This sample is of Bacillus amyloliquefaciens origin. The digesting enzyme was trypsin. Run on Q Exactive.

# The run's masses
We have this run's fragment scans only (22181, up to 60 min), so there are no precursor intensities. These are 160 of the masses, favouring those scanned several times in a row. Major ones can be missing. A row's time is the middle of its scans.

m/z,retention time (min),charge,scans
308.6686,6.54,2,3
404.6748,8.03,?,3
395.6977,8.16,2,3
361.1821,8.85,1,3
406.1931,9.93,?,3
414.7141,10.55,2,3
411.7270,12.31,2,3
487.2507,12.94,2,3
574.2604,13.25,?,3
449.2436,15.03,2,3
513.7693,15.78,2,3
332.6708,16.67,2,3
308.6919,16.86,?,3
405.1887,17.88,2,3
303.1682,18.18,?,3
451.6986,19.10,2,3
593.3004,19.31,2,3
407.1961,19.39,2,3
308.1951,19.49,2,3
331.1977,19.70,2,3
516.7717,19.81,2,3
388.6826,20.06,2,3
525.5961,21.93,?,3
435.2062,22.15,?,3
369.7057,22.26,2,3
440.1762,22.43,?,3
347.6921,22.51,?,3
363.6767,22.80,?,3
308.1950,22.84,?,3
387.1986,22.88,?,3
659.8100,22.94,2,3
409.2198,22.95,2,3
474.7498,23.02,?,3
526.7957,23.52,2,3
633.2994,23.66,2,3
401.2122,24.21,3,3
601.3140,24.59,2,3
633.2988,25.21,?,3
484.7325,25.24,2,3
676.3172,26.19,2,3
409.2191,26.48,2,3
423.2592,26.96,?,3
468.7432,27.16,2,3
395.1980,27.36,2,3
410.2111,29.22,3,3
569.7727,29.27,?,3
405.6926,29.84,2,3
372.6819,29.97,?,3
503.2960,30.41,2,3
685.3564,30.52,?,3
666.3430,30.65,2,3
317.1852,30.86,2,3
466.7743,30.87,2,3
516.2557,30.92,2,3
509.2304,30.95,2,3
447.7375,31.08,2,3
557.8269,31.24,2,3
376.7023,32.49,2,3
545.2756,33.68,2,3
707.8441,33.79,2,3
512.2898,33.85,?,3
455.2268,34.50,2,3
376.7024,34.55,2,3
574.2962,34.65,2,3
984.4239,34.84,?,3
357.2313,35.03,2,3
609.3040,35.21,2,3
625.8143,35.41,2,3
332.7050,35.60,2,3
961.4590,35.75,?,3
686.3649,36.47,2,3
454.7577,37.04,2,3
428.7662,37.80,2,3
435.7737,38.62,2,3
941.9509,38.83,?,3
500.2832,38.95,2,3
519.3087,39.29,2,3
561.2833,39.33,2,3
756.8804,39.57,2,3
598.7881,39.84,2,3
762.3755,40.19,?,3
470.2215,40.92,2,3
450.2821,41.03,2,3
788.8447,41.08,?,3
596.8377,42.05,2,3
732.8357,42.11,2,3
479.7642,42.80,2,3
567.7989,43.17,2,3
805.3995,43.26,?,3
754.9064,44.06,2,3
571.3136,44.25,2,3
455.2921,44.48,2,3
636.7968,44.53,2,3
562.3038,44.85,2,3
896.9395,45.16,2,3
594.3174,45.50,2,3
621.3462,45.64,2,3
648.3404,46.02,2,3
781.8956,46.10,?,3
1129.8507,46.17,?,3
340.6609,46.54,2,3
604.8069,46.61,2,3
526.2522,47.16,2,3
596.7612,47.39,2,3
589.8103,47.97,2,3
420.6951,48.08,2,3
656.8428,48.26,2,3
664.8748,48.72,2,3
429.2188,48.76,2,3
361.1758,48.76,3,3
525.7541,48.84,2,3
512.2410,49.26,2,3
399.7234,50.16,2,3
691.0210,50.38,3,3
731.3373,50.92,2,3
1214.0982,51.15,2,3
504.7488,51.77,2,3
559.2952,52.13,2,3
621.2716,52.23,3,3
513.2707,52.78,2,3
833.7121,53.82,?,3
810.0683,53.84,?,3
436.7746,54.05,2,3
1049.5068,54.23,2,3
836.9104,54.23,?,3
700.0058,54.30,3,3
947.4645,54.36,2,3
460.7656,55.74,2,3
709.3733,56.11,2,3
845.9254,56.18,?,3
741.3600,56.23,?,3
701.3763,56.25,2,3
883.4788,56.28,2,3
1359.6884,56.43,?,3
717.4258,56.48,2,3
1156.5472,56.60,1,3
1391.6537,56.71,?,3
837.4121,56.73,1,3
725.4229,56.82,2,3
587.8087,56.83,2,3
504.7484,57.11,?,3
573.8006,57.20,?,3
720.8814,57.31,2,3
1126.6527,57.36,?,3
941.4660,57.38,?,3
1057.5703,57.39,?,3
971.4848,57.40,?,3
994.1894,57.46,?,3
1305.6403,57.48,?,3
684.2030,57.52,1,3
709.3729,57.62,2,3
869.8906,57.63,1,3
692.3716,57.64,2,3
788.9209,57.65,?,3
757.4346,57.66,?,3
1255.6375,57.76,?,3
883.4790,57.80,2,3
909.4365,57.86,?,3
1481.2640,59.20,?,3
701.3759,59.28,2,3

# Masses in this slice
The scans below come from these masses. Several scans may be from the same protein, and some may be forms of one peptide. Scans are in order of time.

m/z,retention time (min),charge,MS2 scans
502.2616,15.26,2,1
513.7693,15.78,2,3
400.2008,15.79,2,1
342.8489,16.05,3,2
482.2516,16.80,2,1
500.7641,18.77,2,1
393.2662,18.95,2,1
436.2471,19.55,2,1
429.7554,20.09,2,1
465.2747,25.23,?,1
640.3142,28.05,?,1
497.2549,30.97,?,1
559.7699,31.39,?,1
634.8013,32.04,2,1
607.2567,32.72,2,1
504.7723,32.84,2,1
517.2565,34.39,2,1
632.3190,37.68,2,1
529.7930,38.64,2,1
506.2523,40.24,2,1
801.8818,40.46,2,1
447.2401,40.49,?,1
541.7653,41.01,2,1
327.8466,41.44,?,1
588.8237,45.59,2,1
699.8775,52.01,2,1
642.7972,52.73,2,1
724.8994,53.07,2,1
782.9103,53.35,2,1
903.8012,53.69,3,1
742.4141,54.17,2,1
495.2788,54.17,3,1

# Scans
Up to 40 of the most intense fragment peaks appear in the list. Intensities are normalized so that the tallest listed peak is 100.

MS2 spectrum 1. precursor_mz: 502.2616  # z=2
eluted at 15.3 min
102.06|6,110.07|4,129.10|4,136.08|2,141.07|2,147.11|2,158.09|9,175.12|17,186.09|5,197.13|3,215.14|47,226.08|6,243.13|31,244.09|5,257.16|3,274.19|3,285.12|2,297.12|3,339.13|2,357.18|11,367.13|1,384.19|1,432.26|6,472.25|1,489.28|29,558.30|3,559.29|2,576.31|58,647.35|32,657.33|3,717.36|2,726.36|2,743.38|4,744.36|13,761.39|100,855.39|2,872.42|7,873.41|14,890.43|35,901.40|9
Peptide candidates:
1. IENASGGTVR, 99%
From: Nucleotide-binding protein PV946_11050 (PV946_11050, A0AAP3YF81)
Ion assignments: 175.12 -> y1 +R, 274.19 -> y2 +V, 432.26 -> y4 +GT, 489.28 -> y5 +G, 576.31 -> y6 +S, 647.35 -> y7 +A, 761.39 -> y8 +N, 890.43 -> y9 +E, 243.13 -> b2 +IE, 357.18 -> b3 +N, 158.09 -> y1-NH3, 257.16 -> y2-NH3, 472.25 -> y5-NH3, 558.30 -> y6-H2O, 559.29 -> y6-NH3, 743.38 -> y8-H2O, 744.36 -> y8-NH3, 872.42 -> y9-H2O, 873.41 -> y9-NH3, 215.14 -> a2, 186.09 -> int. NA, 226.08 -> int. EN-H2O, 244.09 -> int. EN, 102.06 -> imm(E)

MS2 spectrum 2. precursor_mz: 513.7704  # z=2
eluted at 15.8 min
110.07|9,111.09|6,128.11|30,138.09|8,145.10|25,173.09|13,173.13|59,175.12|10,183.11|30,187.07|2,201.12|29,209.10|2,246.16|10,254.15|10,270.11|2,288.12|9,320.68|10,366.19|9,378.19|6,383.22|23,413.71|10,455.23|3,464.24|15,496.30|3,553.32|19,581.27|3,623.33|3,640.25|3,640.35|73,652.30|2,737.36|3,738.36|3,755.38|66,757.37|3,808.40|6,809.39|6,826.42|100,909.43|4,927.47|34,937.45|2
Peptide candidates:
1. VTADSGIHAR, 99%
From: Phosphocarrier protein HPr (BKP66_02545, A0A0D7XVZ3)
Ion assignments: 175.12 -> y1 +R, 246.16 -> y2 +A, 383.22 -> y3 +H, 496.30 -> y4 +I, 553.32 -> y5 +G, 640.35 -> y6 +S, 320.68 -> y6(2+), 755.38 -> y7 +D, 378.19 -> y7(2+), 826.42 -> y8 +A, 413.71 -> y8(2+), 927.47 -> y9 +T, 464.24 -> y9(2+), 201.12 -> b2 +VT, 366.19 -> y3-NH3, 623.33 -> y6-NH3, 737.36 -> y7-H2O, 738.36 -> y7-NH3, 808.40 -> y8-H2O, 809.39 -> y8-NH3, 455.23 -> y9-H2O(2+), 183.11 -> b2-H2O, 254.15 -> b3-H2O, 173.13 -> a2, 145.10 -> int. TA-CO, 173.09 -> int. TA, 187.07 -> int. AD, 209.10 -> int. HA, 270.11 -> int. TAD-H2O, 288.12 -> int. TAD, 110.07 -> imm(H)

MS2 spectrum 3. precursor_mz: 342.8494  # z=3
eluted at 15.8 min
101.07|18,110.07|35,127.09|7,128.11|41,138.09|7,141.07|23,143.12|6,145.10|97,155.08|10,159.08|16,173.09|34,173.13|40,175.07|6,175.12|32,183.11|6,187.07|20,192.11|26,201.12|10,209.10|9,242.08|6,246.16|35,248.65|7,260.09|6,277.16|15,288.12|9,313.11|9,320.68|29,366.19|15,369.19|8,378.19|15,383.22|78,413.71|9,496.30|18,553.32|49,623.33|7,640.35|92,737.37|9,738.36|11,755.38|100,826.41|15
The same neutral mass as scan 2, in a different charge state and at about the same time. Recurring here: scan 2's y4, y5, y6, y6(2+), y7, y7(2+), y8 and y8(2+).
Peptide candidates:
1. VTADSGIHAR, 99%
From: Phosphocarrier protein HPr (BKP66_02545, A0A0D7XVZ3)
Ion assignments: 175.12 -> y1 +R, 246.16 -> y2 +A, 383.22 -> y3 +H, 192.11 -> y3(2+), 496.30 -> y4 +I, 248.65 -> y4(2+), 553.32 -> y5 +G, 277.16 -> y5(2+), 640.35 -> y6 +S, 320.68 -> y6(2+), 755.38 -> y7 +D, 378.19 -> y7(2+), 826.41 -> y8 +A, 413.71 -> y8(2+), 201.12 -> b2 +VT, 366.19 -> y3-NH3, 623.33 -> y6-NH3, 737.37 -> y7-H2O, 738.36 -> y7-NH3, 369.19 -> y7-H2O(2+), 183.11 -> b2-H2O, 173.13 -> a2, 145.10 -> int. TA-CO, 155.08 -> int. TA-H2O, 159.08 -> int. AD-CO, 173.09 -> int. TA, 187.07 -> int. AD, 209.10 -> int. HA, 242.08 -> int. DSG-H2O, 260.09 -> int. DSG, 288.12 -> int. TAD, 110.07 -> imm(H)

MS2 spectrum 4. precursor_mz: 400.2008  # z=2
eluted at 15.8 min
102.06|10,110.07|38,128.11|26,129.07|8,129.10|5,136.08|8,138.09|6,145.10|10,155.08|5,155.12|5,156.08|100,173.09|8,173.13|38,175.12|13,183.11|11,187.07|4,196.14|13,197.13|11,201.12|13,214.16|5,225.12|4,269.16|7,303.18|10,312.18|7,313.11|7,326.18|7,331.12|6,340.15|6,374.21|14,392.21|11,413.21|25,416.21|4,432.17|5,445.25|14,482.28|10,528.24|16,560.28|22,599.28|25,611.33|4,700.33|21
Relative to scan 2, this peptide measures about 227.14 Da lighter. Shared peaks include that scan's b2. Moved by the same mass: scan 2's y3 to 156.08 (y1 here), y4 to 269.16 (y2 here), y5 to 326.18 (y3 here), y6 to 413.21 (y4 here), y7 to 528.24 (y5 here).
Peptide candidates:
1. VTADSGIH, 99%
From: Phosphocarrier protein HPr (BKP66_02545, A0A0D7XVZ3)
Ion assignments: 156.08 -> y1 +H, 269.16 -> y2 +I, 326.18 -> y3 +G, 413.21 -> y4 +S, 528.24 -> y5 +D, 599.28 -> y6 +A, 700.33 -> y7 +T, 201.12 -> b2 +VT, 183.11 -> b2-H2O, 173.13 -> a2, 145.10 -> int. TA-CO, 155.08 -> int. TA-H2O, 173.09 -> int. TA, 187.07 -> int. AD, 331.12 -> int. ADSG, 110.07 -> imm(H)

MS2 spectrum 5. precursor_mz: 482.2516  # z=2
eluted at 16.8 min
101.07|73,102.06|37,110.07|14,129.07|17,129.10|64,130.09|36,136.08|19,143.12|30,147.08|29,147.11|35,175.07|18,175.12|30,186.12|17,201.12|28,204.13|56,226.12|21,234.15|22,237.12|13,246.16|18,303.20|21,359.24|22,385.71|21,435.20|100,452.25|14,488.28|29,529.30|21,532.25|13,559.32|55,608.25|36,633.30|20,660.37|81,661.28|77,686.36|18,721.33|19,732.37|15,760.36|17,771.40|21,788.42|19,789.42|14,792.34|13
Peptide candidates:
1. RYDPEVGK, 90%
From: RNA polymerase sigma factor SigB (sigB, A3KLA5)
Ion assignments: 147.11 -> y1 +K, 204.13 -> y2 +G, 303.20 -> y3 +V, 529.30 -> y5 +PE, 435.20 -> b3 +RYD, 532.25 -> b4 +P, 760.36 -> b6 +EV, 129.10 -> y1-H2O, 130.09 -> y1-NH3, 186.12 -> y2-H2O, 732.37 -> a6, 102.06 -> imm(E), 136.08 -> imm(Y)

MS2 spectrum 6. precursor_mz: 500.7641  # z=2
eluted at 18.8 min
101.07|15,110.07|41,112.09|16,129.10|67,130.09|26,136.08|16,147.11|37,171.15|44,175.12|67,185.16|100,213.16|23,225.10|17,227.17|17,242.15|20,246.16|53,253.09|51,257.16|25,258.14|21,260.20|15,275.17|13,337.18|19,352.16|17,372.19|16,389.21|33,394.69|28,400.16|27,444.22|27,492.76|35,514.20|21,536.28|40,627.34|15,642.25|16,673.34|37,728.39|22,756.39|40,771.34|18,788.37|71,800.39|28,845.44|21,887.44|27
Peptide candidates:
1. IVDHFNQK, 99%
From: MarR family transcriptional regulator (BKP66_14605, A0AAP7TB18)
Ion assignments: 147.11 -> y1 +K, 275.17 -> y2 +Q, 389.21 -> y3 +N, 536.28 -> y4 +F, 673.34 -> y5 +H, 337.18 -> y5(2+), 788.37 -> y6 +D, 394.69 -> y6(2+), 887.44 -> y7 +V, 444.22 -> y7(2+), 213.16 -> b2 +IV, 129.10 -> y1-H2O, 130.09 -> y1-NH3, 257.16 -> y2-H2O, 258.14 -> y2-NH3, 372.19 -> y3-NH3, 771.34 -> y6-NH3, 185.16 -> a2, 225.10 -> int. DH-CO, 253.09 -> int. DH, 352.16 -> int. VDH, 400.16 -> int. DHF, 514.20 -> int. DHFN, 101.07 -> imm(Q), 110.07 -> imm(H)

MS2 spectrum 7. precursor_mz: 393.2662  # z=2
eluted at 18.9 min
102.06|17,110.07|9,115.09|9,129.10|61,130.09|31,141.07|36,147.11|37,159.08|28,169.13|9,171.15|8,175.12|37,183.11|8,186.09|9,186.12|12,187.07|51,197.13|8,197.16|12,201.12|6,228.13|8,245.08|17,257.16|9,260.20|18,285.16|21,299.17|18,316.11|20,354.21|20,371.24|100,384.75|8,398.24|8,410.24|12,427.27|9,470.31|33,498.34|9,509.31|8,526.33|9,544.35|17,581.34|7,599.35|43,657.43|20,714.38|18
Peptide candidates:
1. KINAVIK, 99%
From: Nucleotide-binding protein PV946_11050 (PV946_11050, A0AAP3YF81)
Ion assignments: 147.11 -> y1 +K, 260.20 -> y2 +I, 544.35 -> y5 +NAV, 657.43 -> y6 +I, 427.27 -> b4, 526.33 -> b5 +V, 129.10 -> y1-H2O, 130.09 -> y1-NH3, 410.24 -> b4-NH3, 509.31 -> b5-NH3, 498.34 -> a5, 384.75 -> parent-NH3(2+), 285.16 -> int. NAV, 299.17 -> int. INA, 398.24 -> int. INAV
Likely co-fragmented peptide: ADEVPVR (2+, m/z 393.21): 175.12 -> y1, 187.07 -> b2, 316.11 -> b3, 371.24 -> y3, 470.31 -> y4, 599.35 -> y5, 714.38 -> y6

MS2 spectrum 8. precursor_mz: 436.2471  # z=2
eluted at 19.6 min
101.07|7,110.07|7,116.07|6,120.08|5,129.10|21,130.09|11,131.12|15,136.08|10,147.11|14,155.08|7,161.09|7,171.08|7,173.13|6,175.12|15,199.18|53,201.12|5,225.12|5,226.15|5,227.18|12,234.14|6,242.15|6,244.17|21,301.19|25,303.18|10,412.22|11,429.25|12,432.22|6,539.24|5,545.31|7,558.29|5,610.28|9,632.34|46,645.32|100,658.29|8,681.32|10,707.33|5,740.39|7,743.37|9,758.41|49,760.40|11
Peptide candidates:
1. ILSEQGPK, 99%
From: MarR family transcriptional regulator (BKP66_14605, A0AAP7TB18)
Ion assignments: 147.11 -> y1 +K, 244.17 -> y2 +P, 301.19 -> y3 +G, 429.25 -> y4 +Q, 558.29 -> y5 +E, 645.32 -> y6 +S, 758.41 -> y7 +L, 227.18 -> b2 +IL, 129.10 -> y1-H2O, 130.09 -> y1-NH3, 226.15 -> y2-H2O, 412.22 -> y4-NH3, 740.39 -> y7-H2O, 199.18 -> a2, 155.08 -> int. GP, 173.13 -> int. LS-CO, 201.12 -> int. LS, 101.07 -> imm(Q)

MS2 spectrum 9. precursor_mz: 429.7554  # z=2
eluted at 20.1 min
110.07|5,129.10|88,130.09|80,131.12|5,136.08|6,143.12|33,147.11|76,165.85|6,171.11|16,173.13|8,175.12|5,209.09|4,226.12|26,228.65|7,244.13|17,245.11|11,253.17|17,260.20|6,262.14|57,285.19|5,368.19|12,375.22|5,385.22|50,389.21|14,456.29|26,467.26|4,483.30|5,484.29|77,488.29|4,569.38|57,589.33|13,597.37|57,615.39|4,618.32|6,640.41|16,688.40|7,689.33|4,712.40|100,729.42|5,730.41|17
Peptide candidates:
1. IRDVIDK, 99%
From: Small ribosomal subunit protein uS13 (rpsM, A0A0D7XLA2)
Ion assignments: 147.11 -> y1 +K, 262.14 -> y2 +D, 375.22 -> y3 +I, 385.22 -> b3 +IRD, 484.29 -> b4 +V, 597.37 -> b5 +I, 712.40 -> b6 +D, 129.10 -> y1-H2O, 130.09 -> y1-NH3, 244.13 -> y2-H2O, 245.11 -> y2-NH3, 253.17 -> b2-NH3, 368.19 -> b3-NH3, 467.26 -> b4-NH3, 456.29 -> a4, 569.38 -> a5
Likely co-fragmented peptide: AVVTVGANK (2+, m/z 429.76): 171.11 -> b2, 389.21 -> y4, 488.29 -> y5, 589.33 -> y6, 688.40 -> y7

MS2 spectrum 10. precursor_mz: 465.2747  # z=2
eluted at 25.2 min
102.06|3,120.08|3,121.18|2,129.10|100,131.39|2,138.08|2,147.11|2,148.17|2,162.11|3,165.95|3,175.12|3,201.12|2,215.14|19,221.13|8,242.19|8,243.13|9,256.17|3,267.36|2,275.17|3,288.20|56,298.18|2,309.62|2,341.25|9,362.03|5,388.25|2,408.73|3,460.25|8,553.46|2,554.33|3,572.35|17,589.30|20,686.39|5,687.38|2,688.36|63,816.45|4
Peptide candidates:
1. LKVEGDLR, 99%
From: Small ribosomal subunit protein uS13 (rpsM, A0A0D7XLA2)
Ion assignments: 175.12 -> y1 +R, 288.20 -> y2 +L, 460.25 -> y4 +GD, 589.30 -> y5 +E, 688.36 -> y6 +V, 816.45 -> y7 +K, 408.73 -> y7(2+), 242.19 -> b2 +LK, 341.25 -> b3 +V, 102.06 -> imm(E)

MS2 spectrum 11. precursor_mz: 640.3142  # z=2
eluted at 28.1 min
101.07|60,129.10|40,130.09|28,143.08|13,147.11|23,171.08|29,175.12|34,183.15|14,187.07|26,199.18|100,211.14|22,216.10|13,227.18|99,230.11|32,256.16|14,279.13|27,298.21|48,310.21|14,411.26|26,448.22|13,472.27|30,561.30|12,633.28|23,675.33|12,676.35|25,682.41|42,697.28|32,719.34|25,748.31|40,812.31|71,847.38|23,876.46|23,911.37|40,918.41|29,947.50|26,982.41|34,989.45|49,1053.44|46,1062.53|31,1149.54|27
Peptide candidates:
1. ILAAVDGSDM(+15.99)SGK, 99%
From: Universal stress protein (PV946_07745, A0AAP4DHV0)
Ion assignments: 147.11 -> y1 +K, 697.28 -> y7, 812.31 -> y8 +D, 911.37 -> y9 +V, 982.41 -> y10 +A, 1053.44 -> y11 +A, 227.18 -> b2 +IL, 298.21 -> b3 +A, 989.45 -> b10, 129.10 -> y1-H2O, 130.09 -> y1-NH3, 633.28 -> y7-CH4SO, 748.31 -> y8-CH4SO, 847.38 -> y9-CH4SO, 918.41 -> y10-CH4SO, 199.18 -> a2, 143.08 -> int. AA, 256.16 -> int. LAA

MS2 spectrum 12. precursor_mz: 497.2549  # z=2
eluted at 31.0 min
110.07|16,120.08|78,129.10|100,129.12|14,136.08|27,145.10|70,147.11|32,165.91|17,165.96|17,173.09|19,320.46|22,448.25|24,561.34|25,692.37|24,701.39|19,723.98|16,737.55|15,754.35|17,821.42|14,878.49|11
Peptide candidates:
1. TAEMISSVR, 95%
From: 4-hydroxy-tetrahydrodipicolinate reductase (dapB, A0AAP3YAZ2)
Ion assignments: 448.25 -> y4, 561.34 -> y5 +I, 692.37 -> y6 +M, 821.42 -> y7 +E, 173.09 -> b2 +TA, 145.10 -> a2

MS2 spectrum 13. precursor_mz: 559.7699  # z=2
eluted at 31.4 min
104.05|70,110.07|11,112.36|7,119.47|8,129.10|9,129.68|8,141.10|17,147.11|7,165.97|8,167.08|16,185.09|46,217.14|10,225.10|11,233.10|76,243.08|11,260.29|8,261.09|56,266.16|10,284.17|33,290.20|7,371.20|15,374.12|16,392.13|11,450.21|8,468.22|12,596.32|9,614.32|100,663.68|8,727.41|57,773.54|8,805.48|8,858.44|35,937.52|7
Peptide candidates:
1. EMMLGSVSHK, 99%
From: Universal stress protein (PV946_07745, A0AAP4DHV0)
Ion assignments: 147.11 -> y1 +K, 284.17 -> y2 +H, 371.20 -> y3 +S, 614.32 -> y6 +GSV, 727.41 -> y7 +L, 858.44 -> y8 +M, 261.09 -> b2 +EM, 392.13 -> b3 +M, 129.10 -> y1-H2O, 266.16 -> y2-H2O, 596.32 -> y6-H2O, 243.08 -> b2-H2O, 374.12 -> b3-H2O, 233.10 -> a2, 225.10 -> int. SH, 104.05 -> imm(M), 110.07 -> imm(H)

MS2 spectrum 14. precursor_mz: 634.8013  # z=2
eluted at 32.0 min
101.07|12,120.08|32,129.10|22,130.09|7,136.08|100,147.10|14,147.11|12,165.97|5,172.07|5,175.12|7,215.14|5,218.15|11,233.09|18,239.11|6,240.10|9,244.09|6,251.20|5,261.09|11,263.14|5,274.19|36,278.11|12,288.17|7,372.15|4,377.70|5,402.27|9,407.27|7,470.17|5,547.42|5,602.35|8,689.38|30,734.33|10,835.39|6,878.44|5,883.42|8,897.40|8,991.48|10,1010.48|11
Peptide candidates:
1. YNNGMSAEAIAK, 99%
From: Uncharacterized protein (BKP66_13040, A0A0D7XSF6)
Ion assignments: 147.11 -> y1 +K, 218.15 -> y2 +A, 402.27 -> y4 +AI, 602.35 -> y6 +AE, 689.38 -> y7 +S, 991.48 -> y10 +NGM, 278.11 -> b2 +YN, 129.10 -> y1-H2O, 130.09 -> y1-NH3, 261.09 -> b2-NH3, 172.07 -> int. NG, 136.08 -> imm(Y)

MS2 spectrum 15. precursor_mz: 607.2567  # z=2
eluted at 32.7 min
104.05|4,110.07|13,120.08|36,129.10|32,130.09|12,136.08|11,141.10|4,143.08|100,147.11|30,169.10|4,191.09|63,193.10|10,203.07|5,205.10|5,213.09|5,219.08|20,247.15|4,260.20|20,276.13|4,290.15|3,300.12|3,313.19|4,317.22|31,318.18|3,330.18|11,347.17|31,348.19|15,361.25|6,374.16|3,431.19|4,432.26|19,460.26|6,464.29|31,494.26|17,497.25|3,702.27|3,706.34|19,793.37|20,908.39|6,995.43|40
Peptide candidates:
1. SMSDSPDFAEK, 95%
From: Transcription termination factor Rho (rho, A0A0D7XMT2)
Ion assignments: 147.11 -> y1 +K, 494.26 -> y4 +FAE, 706.34 -> y6 +PD, 793.37 -> y7 +S, 908.39 -> y8 +D, 995.43 -> y9 +S, 219.08 -> b2 +SM, 129.10 -> y1-H2O, 130.09 -> y1-NH3, 191.09 -> a2, 203.07 -> int. SD, 213.09 -> int. PD, 300.12 -> int. DSP, 431.19 -> int. PDFA, 104.05 -> imm(M), 120.08 -> imm(F)

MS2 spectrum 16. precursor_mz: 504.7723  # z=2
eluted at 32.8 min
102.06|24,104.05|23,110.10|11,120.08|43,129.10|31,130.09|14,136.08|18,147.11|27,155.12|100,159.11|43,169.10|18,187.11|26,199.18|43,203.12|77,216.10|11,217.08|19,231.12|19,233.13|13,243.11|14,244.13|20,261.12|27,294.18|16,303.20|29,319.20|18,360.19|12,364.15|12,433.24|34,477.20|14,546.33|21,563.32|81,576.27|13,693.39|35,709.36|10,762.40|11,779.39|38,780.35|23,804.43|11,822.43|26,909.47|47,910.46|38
Peptide candidates:
1. VSEFINTAK, 99%
From: Carbohydrate kinase (PV946_18765, A0AAP4DKN0)
Ion assignments: 147.11 -> y1 +K, 319.20 -> y3 +TA, 433.24 -> y4 +N, 546.33 -> y5 +I, 693.39 -> y6 +F, 822.43 -> y7 +E, 909.47 -> y8 +S, 187.11 -> b2 +VS, 129.10 -> y1-H2O, 130.09 -> y1-NH3, 804.43 -> y7-H2O, 169.10 -> b2-H2O, 159.11 -> a2, 364.15 -> int. SEF, 102.06 -> imm(E), 120.08 -> imm(F)

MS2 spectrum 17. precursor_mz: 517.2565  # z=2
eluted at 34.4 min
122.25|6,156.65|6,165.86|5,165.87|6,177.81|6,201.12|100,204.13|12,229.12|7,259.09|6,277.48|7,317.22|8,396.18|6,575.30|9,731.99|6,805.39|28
Peptide candidates:
1. DLTEEELGK, 99%
From: Small ribosomal subunit protein uS13 (rpsM, A0A0D7XLA2)
Ion assignments: 204.13 -> y2 +GK, 317.22 -> y3 +L, 575.30 -> y5 +EE, 805.39 -> y7 +TE, 229.12 -> b2 +DL, 201.12 -> a2, 259.09 -> int. EE

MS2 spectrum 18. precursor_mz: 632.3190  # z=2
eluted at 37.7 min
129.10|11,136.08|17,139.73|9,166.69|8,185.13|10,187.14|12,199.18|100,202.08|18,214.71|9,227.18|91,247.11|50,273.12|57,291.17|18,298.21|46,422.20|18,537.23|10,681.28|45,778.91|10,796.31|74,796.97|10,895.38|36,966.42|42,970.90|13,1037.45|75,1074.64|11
Relative to scan 11, this peptide measures about 15.99 Da lighter. Shared peaks include scan 11's b2 and b3. Moved by the same mass: scan 11's y7 to 681.28, y8 to 796.31, y9 to 895.38, y10 to 966.42, y11 to 1037.45.
Peptide candidates:
1. ILAAVDGSDMSGK, 99%
From: Universal stress protein (PV946_07745, A0AAP4DHV0)
Ion assignments: 291.17 -> y3 +SGK, 422.20 -> y4 +M, 537.23 -> y5 +D, 681.28 -> y7 +GS, 796.31 -> y8 +D, 895.38 -> y9 +V, 966.42 -> y10 +A, 1037.45 -> y11 +A, 227.18 -> b2 +IL, 298.21 -> b3 +A, 129.10 -> y1-H2O, 199.18 -> a2, 185.13 -> int. LA

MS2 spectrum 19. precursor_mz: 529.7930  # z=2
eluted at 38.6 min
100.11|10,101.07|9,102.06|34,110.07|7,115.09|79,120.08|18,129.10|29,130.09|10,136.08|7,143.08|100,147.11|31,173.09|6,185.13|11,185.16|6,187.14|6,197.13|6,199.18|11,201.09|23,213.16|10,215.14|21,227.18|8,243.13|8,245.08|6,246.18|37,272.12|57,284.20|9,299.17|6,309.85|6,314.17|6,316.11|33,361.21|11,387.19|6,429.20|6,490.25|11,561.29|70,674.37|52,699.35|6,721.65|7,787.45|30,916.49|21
Peptide candidates:
1. AAELIAEDVK, 90%
From: Glycosyltransferase (PV946_00360, A0AAP4DGH7)
Ion assignments: 147.11 -> y1 +K, 246.18 -> y2 +V, 361.21 -> y3 +D, 490.25 -> y4 +E, 561.29 -> y5 +A, 674.37 -> y6 +I, 787.45 -> y7 +L, 916.49 -> y8 +E, 143.08 -> b2 +AA, 272.12 -> b3 +E, 129.10 -> y1-H2O, 130.09 -> y1-NH3, 115.09 -> a2, 173.09 -> int. AE-CO, 185.13 -> int. IA, 199.18 -> int. LI-CO, 201.09 -> int. AE, 215.14 -> int. EL-CO, 227.18 -> int. LI, 243.13 -> int. EL, 245.08 -> int. ED, 314.17 -> int. AEL, 316.11 -> int. AED, 429.20 -> int. IAED, 102.06 -> imm(E)

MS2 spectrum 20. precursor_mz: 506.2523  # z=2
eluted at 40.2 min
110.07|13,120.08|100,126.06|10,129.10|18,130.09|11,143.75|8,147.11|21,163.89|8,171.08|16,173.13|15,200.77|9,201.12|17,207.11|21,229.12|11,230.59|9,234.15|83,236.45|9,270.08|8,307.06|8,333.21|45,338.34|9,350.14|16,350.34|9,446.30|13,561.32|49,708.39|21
Peptide candidates:
1. ESSFDIVSK, 99%
From: Nucleotide-binding protein PV946_11050 (PV946_11050, A0AAP3YF81)
Ion assignments: 147.11 -> y1 +K, 234.15 -> y2 +S, 333.21 -> y3 +V, 446.30 -> y4 +I, 561.32 -> y5 +D, 708.39 -> y6 +F, 129.10 -> y1-H2O, 130.09 -> y1-NH3, 201.12 -> int. DI-CO, 229.12 -> int. DI, 350.14 -> int. SFD, 120.08 -> imm(F)

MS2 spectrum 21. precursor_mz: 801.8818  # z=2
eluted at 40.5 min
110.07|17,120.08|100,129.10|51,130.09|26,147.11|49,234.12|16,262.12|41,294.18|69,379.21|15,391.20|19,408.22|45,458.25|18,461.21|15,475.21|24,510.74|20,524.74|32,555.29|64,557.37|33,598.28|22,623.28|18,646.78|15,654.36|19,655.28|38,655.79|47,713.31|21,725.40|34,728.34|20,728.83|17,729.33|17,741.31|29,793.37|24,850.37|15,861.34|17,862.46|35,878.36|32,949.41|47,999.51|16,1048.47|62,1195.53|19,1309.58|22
Peptide candidates: unassigned

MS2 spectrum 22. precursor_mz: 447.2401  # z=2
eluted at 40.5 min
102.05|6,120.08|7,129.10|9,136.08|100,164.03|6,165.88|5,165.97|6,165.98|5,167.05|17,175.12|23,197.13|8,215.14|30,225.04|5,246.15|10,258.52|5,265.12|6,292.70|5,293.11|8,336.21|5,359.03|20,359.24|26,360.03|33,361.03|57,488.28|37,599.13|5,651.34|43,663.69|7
Peptide candidates:
1. ELYELAR, 99%
From: Transcription termination factor Rho (rho, A0A0D7XMT2)
Ion assignments: 175.12 -> y1 +R, 246.15 -> y2 +A, 359.24 -> y3 +L, 488.28 -> y4 +E, 651.34 -> y5 +Y, 102.05 -> a1, 215.14 -> a2, 265.12 -> int. YE-CO, 293.11 -> int. YE, 136.08 -> imm(Y)

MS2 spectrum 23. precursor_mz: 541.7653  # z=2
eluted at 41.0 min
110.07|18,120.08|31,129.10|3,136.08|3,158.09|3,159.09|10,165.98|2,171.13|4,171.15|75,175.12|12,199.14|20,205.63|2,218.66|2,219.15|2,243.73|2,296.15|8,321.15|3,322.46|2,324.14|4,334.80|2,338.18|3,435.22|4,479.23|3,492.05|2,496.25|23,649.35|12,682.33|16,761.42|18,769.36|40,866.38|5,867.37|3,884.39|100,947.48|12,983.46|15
Peptide candidates: unassigned

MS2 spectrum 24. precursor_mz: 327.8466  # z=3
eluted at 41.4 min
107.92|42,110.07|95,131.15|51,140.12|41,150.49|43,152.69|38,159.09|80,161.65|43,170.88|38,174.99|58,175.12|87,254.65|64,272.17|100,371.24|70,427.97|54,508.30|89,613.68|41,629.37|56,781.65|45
Peptide candidates:
1. TWSVHVPR, 99%
From: RNA polymerase sigma factor SigB (sigB, A3KLA5)
Ion assignments: 175.12 -> y1 +R, 272.17 -> y2 +P, 371.24 -> y3 +V, 508.30 -> y4 +H, 254.65 -> y4(2+), 110.07 -> imm(H), 159.09 -> imm(W)

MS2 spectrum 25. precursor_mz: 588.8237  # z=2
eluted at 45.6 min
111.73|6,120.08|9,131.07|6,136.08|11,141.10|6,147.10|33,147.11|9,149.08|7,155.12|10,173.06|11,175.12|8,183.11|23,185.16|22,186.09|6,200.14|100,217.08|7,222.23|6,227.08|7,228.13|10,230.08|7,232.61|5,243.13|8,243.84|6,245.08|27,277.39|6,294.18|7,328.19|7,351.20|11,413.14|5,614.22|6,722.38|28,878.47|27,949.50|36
Peptide candidates: no confident match

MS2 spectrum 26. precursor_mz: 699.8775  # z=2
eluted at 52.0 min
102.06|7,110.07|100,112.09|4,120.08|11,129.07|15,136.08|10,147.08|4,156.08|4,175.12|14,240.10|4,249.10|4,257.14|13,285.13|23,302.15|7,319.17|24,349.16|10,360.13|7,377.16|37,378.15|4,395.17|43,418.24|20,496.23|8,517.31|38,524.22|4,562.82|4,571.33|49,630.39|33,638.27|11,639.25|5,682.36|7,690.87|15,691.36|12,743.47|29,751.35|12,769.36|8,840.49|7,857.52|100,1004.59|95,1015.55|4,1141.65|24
Peptide candidates:
1. EQHFNLIVVGSR, 99%
From: Universal stress protein (PV946_07745, A0AAP4DHV0)
Ion assignments: 175.12 -> y1 +R, 319.17 -> y3 +GS, 418.24 -> y4 +V, 517.31 -> y5 +V, 630.39 -> y6 +I, 743.47 -> y7 +L, 857.52 -> y8 +N, 1004.59 -> y9 +F, 1141.65 -> y10 +H, 571.33 -> y10(2+), 395.17 -> b3 +EQH, 769.36 -> b6 +FNL, 302.15 -> y3-NH3, 840.49 -> y8-NH3, 562.82 -> y10-NH3(2+), 240.10 -> b2-H2O, 377.16 -> b3-H2O, 524.22 -> b4-H2O, 638.27 -> b5-H2O, 639.25 -> b5-NH3, 751.35 -> b6-H2O, 102.06 -> a1, 690.87 -> parent-H2O(2+), 691.36 -> parent-NH3(2+), 257.14 -> int. HF-CO, 285.13 -> int. HF, 110.07 -> imm(H), 112.09 -> imm(R-NH3), 120.08 -> imm(F)

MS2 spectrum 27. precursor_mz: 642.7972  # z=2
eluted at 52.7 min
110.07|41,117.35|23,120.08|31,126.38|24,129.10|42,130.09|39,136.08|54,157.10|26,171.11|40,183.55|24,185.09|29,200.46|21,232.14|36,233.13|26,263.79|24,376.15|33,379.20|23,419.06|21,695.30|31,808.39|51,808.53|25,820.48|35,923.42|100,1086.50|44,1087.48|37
Peptide candidates:
1. TPYDIFSNDGR, 99%
From: Glycosyltransferase (PV946_00360, A0AAP4DGH7)
Ion assignments: 232.14 -> y2 +GR, 695.30 -> y6, 808.39 -> y7 +I, 923.42 -> y8 +D, 171.11 -> a2, 376.15 -> int. PYD, 120.08 -> imm(F), 136.08 -> imm(Y)

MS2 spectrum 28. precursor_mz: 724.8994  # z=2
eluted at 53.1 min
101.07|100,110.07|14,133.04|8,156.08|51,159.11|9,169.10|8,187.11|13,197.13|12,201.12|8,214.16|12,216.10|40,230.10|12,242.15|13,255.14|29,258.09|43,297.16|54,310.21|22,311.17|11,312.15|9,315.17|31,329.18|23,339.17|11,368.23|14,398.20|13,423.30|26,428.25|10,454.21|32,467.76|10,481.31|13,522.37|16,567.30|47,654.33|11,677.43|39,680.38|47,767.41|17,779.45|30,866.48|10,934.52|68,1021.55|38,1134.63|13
Peptide candidates:
1. VSQLSPC(+57.02)PVLIVH, 99%
From: Universal stress protein (PV946_07745, A0AAP4DHV0)
Ion assignments: 156.08 -> y1 +H, 255.14 -> y2 +V, 368.23 -> y3 +I, 481.31 -> y4 +L, 677.43 -> y6 +PV, 934.52 -> y8 +PC(+57.02), 467.76 -> y8(2+), 1021.55 -> y9 +S, 1134.63 -> y10 +L, 187.11 -> b2 +VS, 315.17 -> b3 +Q, 428.25 -> b4 +L, 169.10 -> b2-H2O, 297.16 -> b3-H2O, 159.11 -> a2, 197.13 -> int. PV, 201.12 -> int. LS, 214.16 -> int. QL-CO, 216.10 -> int. SQ, 230.10 -> int. PC(+57.02)-CO, 242.15 -> int. QL, 258.09 -> int. PC(+57.02), 310.21 -> int. PVL, 311.17 -> int. SQL-H2O, 329.18 -> int. SQL, 423.30 -> int. PVLI, 454.21 -> int. PC(+57.02)PV, 522.37 -> int. PVLIV, 567.30 -> int. PC(+57.02)PVL, 680.38 -> int. PC(+57.02)PVLI, 101.07 -> imm(Q), 110.07 -> imm(H), 133.04 -> imm(C(cam))

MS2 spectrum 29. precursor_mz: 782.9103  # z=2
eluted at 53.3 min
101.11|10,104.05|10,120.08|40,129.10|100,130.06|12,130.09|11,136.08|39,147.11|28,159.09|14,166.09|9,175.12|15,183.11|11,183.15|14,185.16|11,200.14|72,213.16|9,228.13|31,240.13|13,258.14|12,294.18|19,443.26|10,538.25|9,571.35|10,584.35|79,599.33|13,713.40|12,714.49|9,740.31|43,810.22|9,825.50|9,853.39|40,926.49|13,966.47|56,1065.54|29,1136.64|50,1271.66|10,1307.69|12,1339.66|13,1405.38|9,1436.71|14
Peptide candidates:
1. KEELVLISDDEFK, 99%
From: Nucleotide-binding protein PV946_11050 (PV946_11050, A0AAP3YF81)
Ion assignments: 147.11 -> y1 +K, 294.18 -> y2 +F, 538.25 -> y4 +DE, 740.31 -> y6 +SD, 853.39 -> y7 +I, 966.47 -> y8 +L, 1065.54 -> y9 +V, 1307.69 -> y11 +EL, 1436.71 -> y12 +E, 258.14 -> b2 +KE, 599.33 -> b5 +ELV, 825.50 -> b7 +LI, 1271.66 -> b11, 129.10 -> y1-H2O, 130.09 -> y1-NH3, 240.13 -> b2-H2O, 101.11 -> a1, 571.35 -> a5, 120.08 -> imm(F)

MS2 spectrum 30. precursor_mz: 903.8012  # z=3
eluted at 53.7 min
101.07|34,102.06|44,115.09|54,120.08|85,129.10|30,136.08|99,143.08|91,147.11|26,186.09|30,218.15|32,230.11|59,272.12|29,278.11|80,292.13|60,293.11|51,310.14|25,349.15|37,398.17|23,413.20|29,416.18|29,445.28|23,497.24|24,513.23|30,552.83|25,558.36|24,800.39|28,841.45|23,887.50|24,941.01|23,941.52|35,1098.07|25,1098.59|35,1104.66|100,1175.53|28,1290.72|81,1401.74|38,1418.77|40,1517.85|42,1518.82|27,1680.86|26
Peptide candidates:
1. AAESGVNAESLYVQGEPAHQILNIAK, 99%
From: Universal stress protein (PV946_07745, A0AAP4DHV0)
Ion assignments: 147.11 -> y1 +K, 218.15 -> y2 +A, 445.28 -> y4 +NI, 558.36 -> y5 +L, 1104.66 -> y10, 552.83 -> y10(2+), 1290.72 -> y12 +GE, 1418.77 -> y13 +Q, 1517.85 -> y14 +V, 941.01 -> y17(2+) +SLY, 1098.07 -> y20(2+) +NAE, 143.08 -> b2 +AA, 272.12 -> b3 +E, 416.18 -> b5 +SG, 129.10 -> y1-H2O, 1401.74 -> y13-NH3, 398.17 -> b5-H2O, 497.24 -> b6-H2O, 1175.53 -> b12-NH3, 115.09 -> a2, 186.09 -> int. NA, 101.07 -> imm(Q), 102.06 -> imm(E), 136.08 -> imm(Y), 941.52 -> y17(2+)+i

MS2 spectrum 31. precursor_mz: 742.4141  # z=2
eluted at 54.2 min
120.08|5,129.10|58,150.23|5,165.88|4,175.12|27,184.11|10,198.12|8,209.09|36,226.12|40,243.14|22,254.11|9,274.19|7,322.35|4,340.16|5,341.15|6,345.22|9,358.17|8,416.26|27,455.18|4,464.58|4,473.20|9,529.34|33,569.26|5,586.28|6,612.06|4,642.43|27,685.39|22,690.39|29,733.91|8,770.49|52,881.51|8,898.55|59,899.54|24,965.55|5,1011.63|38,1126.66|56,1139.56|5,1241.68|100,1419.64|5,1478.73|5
Peptide candidates:
1. NKDDLQQIIAAVR, 99%
From: Nucleotide-binding protein PV946_11050 (PV946_11050, A0AAP3YF81)
Ion assignments: 175.12 -> y1 +R, 274.19 -> y2 +V, 345.22 -> y3 +A, 416.26 -> y4 +A, 529.34 -> y5 +I, 642.43 -> y6 +I, 770.49 -> y7 +Q, 898.55 -> y8 +Q, 1011.63 -> y9 +L, 1126.66 -> y10 +D, 1241.68 -> y11 +D, 685.39 -> y12(2+) +K, 243.14 -> b2 +NK, 358.17 -> b3 +D, 473.20 -> b4 +D, 586.28 -> b5 +L, 881.51 -> y8-NH3, 226.12 -> b2-NH3, 340.16 -> b3-H2O, 341.15 -> b3-NH3, 569.26 -> b5-NH3, 733.91 -> parent-NH3(2+)

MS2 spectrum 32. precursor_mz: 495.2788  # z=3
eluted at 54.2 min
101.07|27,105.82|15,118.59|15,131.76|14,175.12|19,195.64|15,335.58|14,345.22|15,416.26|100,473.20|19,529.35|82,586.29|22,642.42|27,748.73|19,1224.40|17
The same neutral mass as scan 31, in a different charge state and at about the same time. Recurring here: that scan's b4, b5, y1, y3, y4, y5 and y6.
Peptide candidates:
1. NKDDLQQIIAAVR, 99%
From: Nucleotide-binding protein PV946_11050 (PV946_11050, A0AAP3YF81)
Ion assignments: 175.12 -> y1 +R, 345.22 -> y3 +AV, 416.26 -> y4 +A, 529.35 -> y5 +I, 642.42 -> y6 +I, 473.20 -> b4, 586.29 -> b5 +L, 101.07 -> imm(Q)

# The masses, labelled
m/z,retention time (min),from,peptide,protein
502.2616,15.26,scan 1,IENASGGTVR,Nucleotide-binding protein PV946_11050 (A0AAP3YF81)
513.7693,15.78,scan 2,VTADSGIHAR,Phosphocarrier protein HPr (A0A0D7XVZ3)
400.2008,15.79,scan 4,VTADSGIH,Phosphocarrier protein HPr (A0A0D7XVZ3)
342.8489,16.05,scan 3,VTADSGIHAR,Phosphocarrier protein HPr (A0A0D7XVZ3)
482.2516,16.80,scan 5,RYDPEVGK,sigB
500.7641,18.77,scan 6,IVDHFNQK,MarR family transcriptional regulator (A0AAP7TB18)
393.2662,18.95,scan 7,KINAVIK,Nucleotide-binding protein PV946_11050 (A0AAP3YF81)
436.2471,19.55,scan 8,ILSEQGPK,MarR family transcriptional regulator (A0AAP7TB18)
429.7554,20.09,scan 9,IRDVIDK,rpsM
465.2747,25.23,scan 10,LKVEGDLR,rpsM
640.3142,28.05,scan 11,ILAAVDGSDM(+15.99)SGK,Universal stress protein (A0AAP4DHV0)
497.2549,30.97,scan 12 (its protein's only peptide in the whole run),TAEMISSVR,dapB (rests on one peptide)
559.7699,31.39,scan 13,EMMLGSVSHK,Universal stress protein (A0AAP4DHV0)
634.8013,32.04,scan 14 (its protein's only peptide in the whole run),YNNGMSAEAIAK,Uncharacterized protein (A0A0D7XSF6) (rests on one peptide)
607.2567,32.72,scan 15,SMSDSPDFAEK,rho
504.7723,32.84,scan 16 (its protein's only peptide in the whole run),VSEFINTAK,Carbohydrate kinase (A0AAP4DKN0) (rests on one peptide)
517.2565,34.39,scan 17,DLTEEELGK,rpsM
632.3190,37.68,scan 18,ILAAVDGSDMSGK,Universal stress protein (A0AAP4DHV0)
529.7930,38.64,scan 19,AAELIAEDVK,Glycosyltransferase (A0AAP4DGH7)
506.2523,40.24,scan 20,ESSFDIVSK,Nucleotide-binding protein PV946_11050 (A0AAP3YF81)
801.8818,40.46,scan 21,unassigned,-
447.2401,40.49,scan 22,ELYELAR,rho
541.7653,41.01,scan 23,unassigned,-
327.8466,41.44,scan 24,TWSVHVPR,sigB
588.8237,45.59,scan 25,unassigned,-
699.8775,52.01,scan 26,EQHFNLIVVGSR,Universal stress protein (A0AAP4DHV0)
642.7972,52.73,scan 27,TPYDIFSNDGR,Glycosyltransferase (A0AAP4DGH7)
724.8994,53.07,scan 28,VSQLSPC(+57.02)PVLIVH,Universal stress protein (A0AAP4DHV0)
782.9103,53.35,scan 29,KEELVLISDDEFK,Nucleotide-binding protein PV946_11050 (A0AAP3YF81)
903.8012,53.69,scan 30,AAESGVNAESLYVQGEPAHQILNIAK,Universal stress protein (A0AAP4DHV0)
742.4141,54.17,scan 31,NKDDLQQIIAAVR,Nucleotide-binding protein PV946_11050 (A0AAP3YF81)
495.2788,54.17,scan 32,NKDDLQQIIAAVR,Nucleotide-binding protein PV946_11050 (A0AAP3YF81)

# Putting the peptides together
- Scans 1, 7, 20, 29, 31 and 32: 5 peptides of Nucleotide-binding protein PV946_11050 (PV946_11050, A0AAP3YF81). These scans cover residues 4-12, 46-58, 85-94, 110-116 and 137-149 of its 163 residues.
- Scans 2, 3 and 4: 2 peptides of Phosphocarrier protein HPr (BKP66_02545, A0A0D7XVZ3). These scans cover residues 8-17 of its 88 residues.
- Scans 5 and 24: 2 peptides of RNA polymerase sigma factor SigB (sigB, A3KLA5). These scans cover residues 73-80 and 102-109 of its 262 residues.
- Scans 6 and 8: 2 peptides of MarR family transcriptional regulator (BKP66_14605, A0AAP7TB18). These scans cover residues 44-51 and 103-110 of its 141 residues.
- Scans 9, 10 and 17: 3 peptides of Small ribosomal subunit protein uS13 (rpsM, A0A0D7XLA2). These scans cover residues 47-70 of its 121 residues.
- Scans 11, 13, 18, 26, 28 and 30: 5 peptides of Universal stress protein (PV946_07745, A0AAP4DHV0). These scans cover residues 5-17, 82-119 and 126-148 of its 148 residues.
- Scans 15 and 22: 2 peptides of Transcription termination factor Rho (rho, A0A0D7XMT2). These scans cover residues 16-22 and 385-395 of its 428 residues.
- Scans 19 and 27: 2 peptides of Glycosyltransferase (PV946_00360, A0AAP4DGH7). These scans cover residues 175-185 and 387-396 of its 403 residues.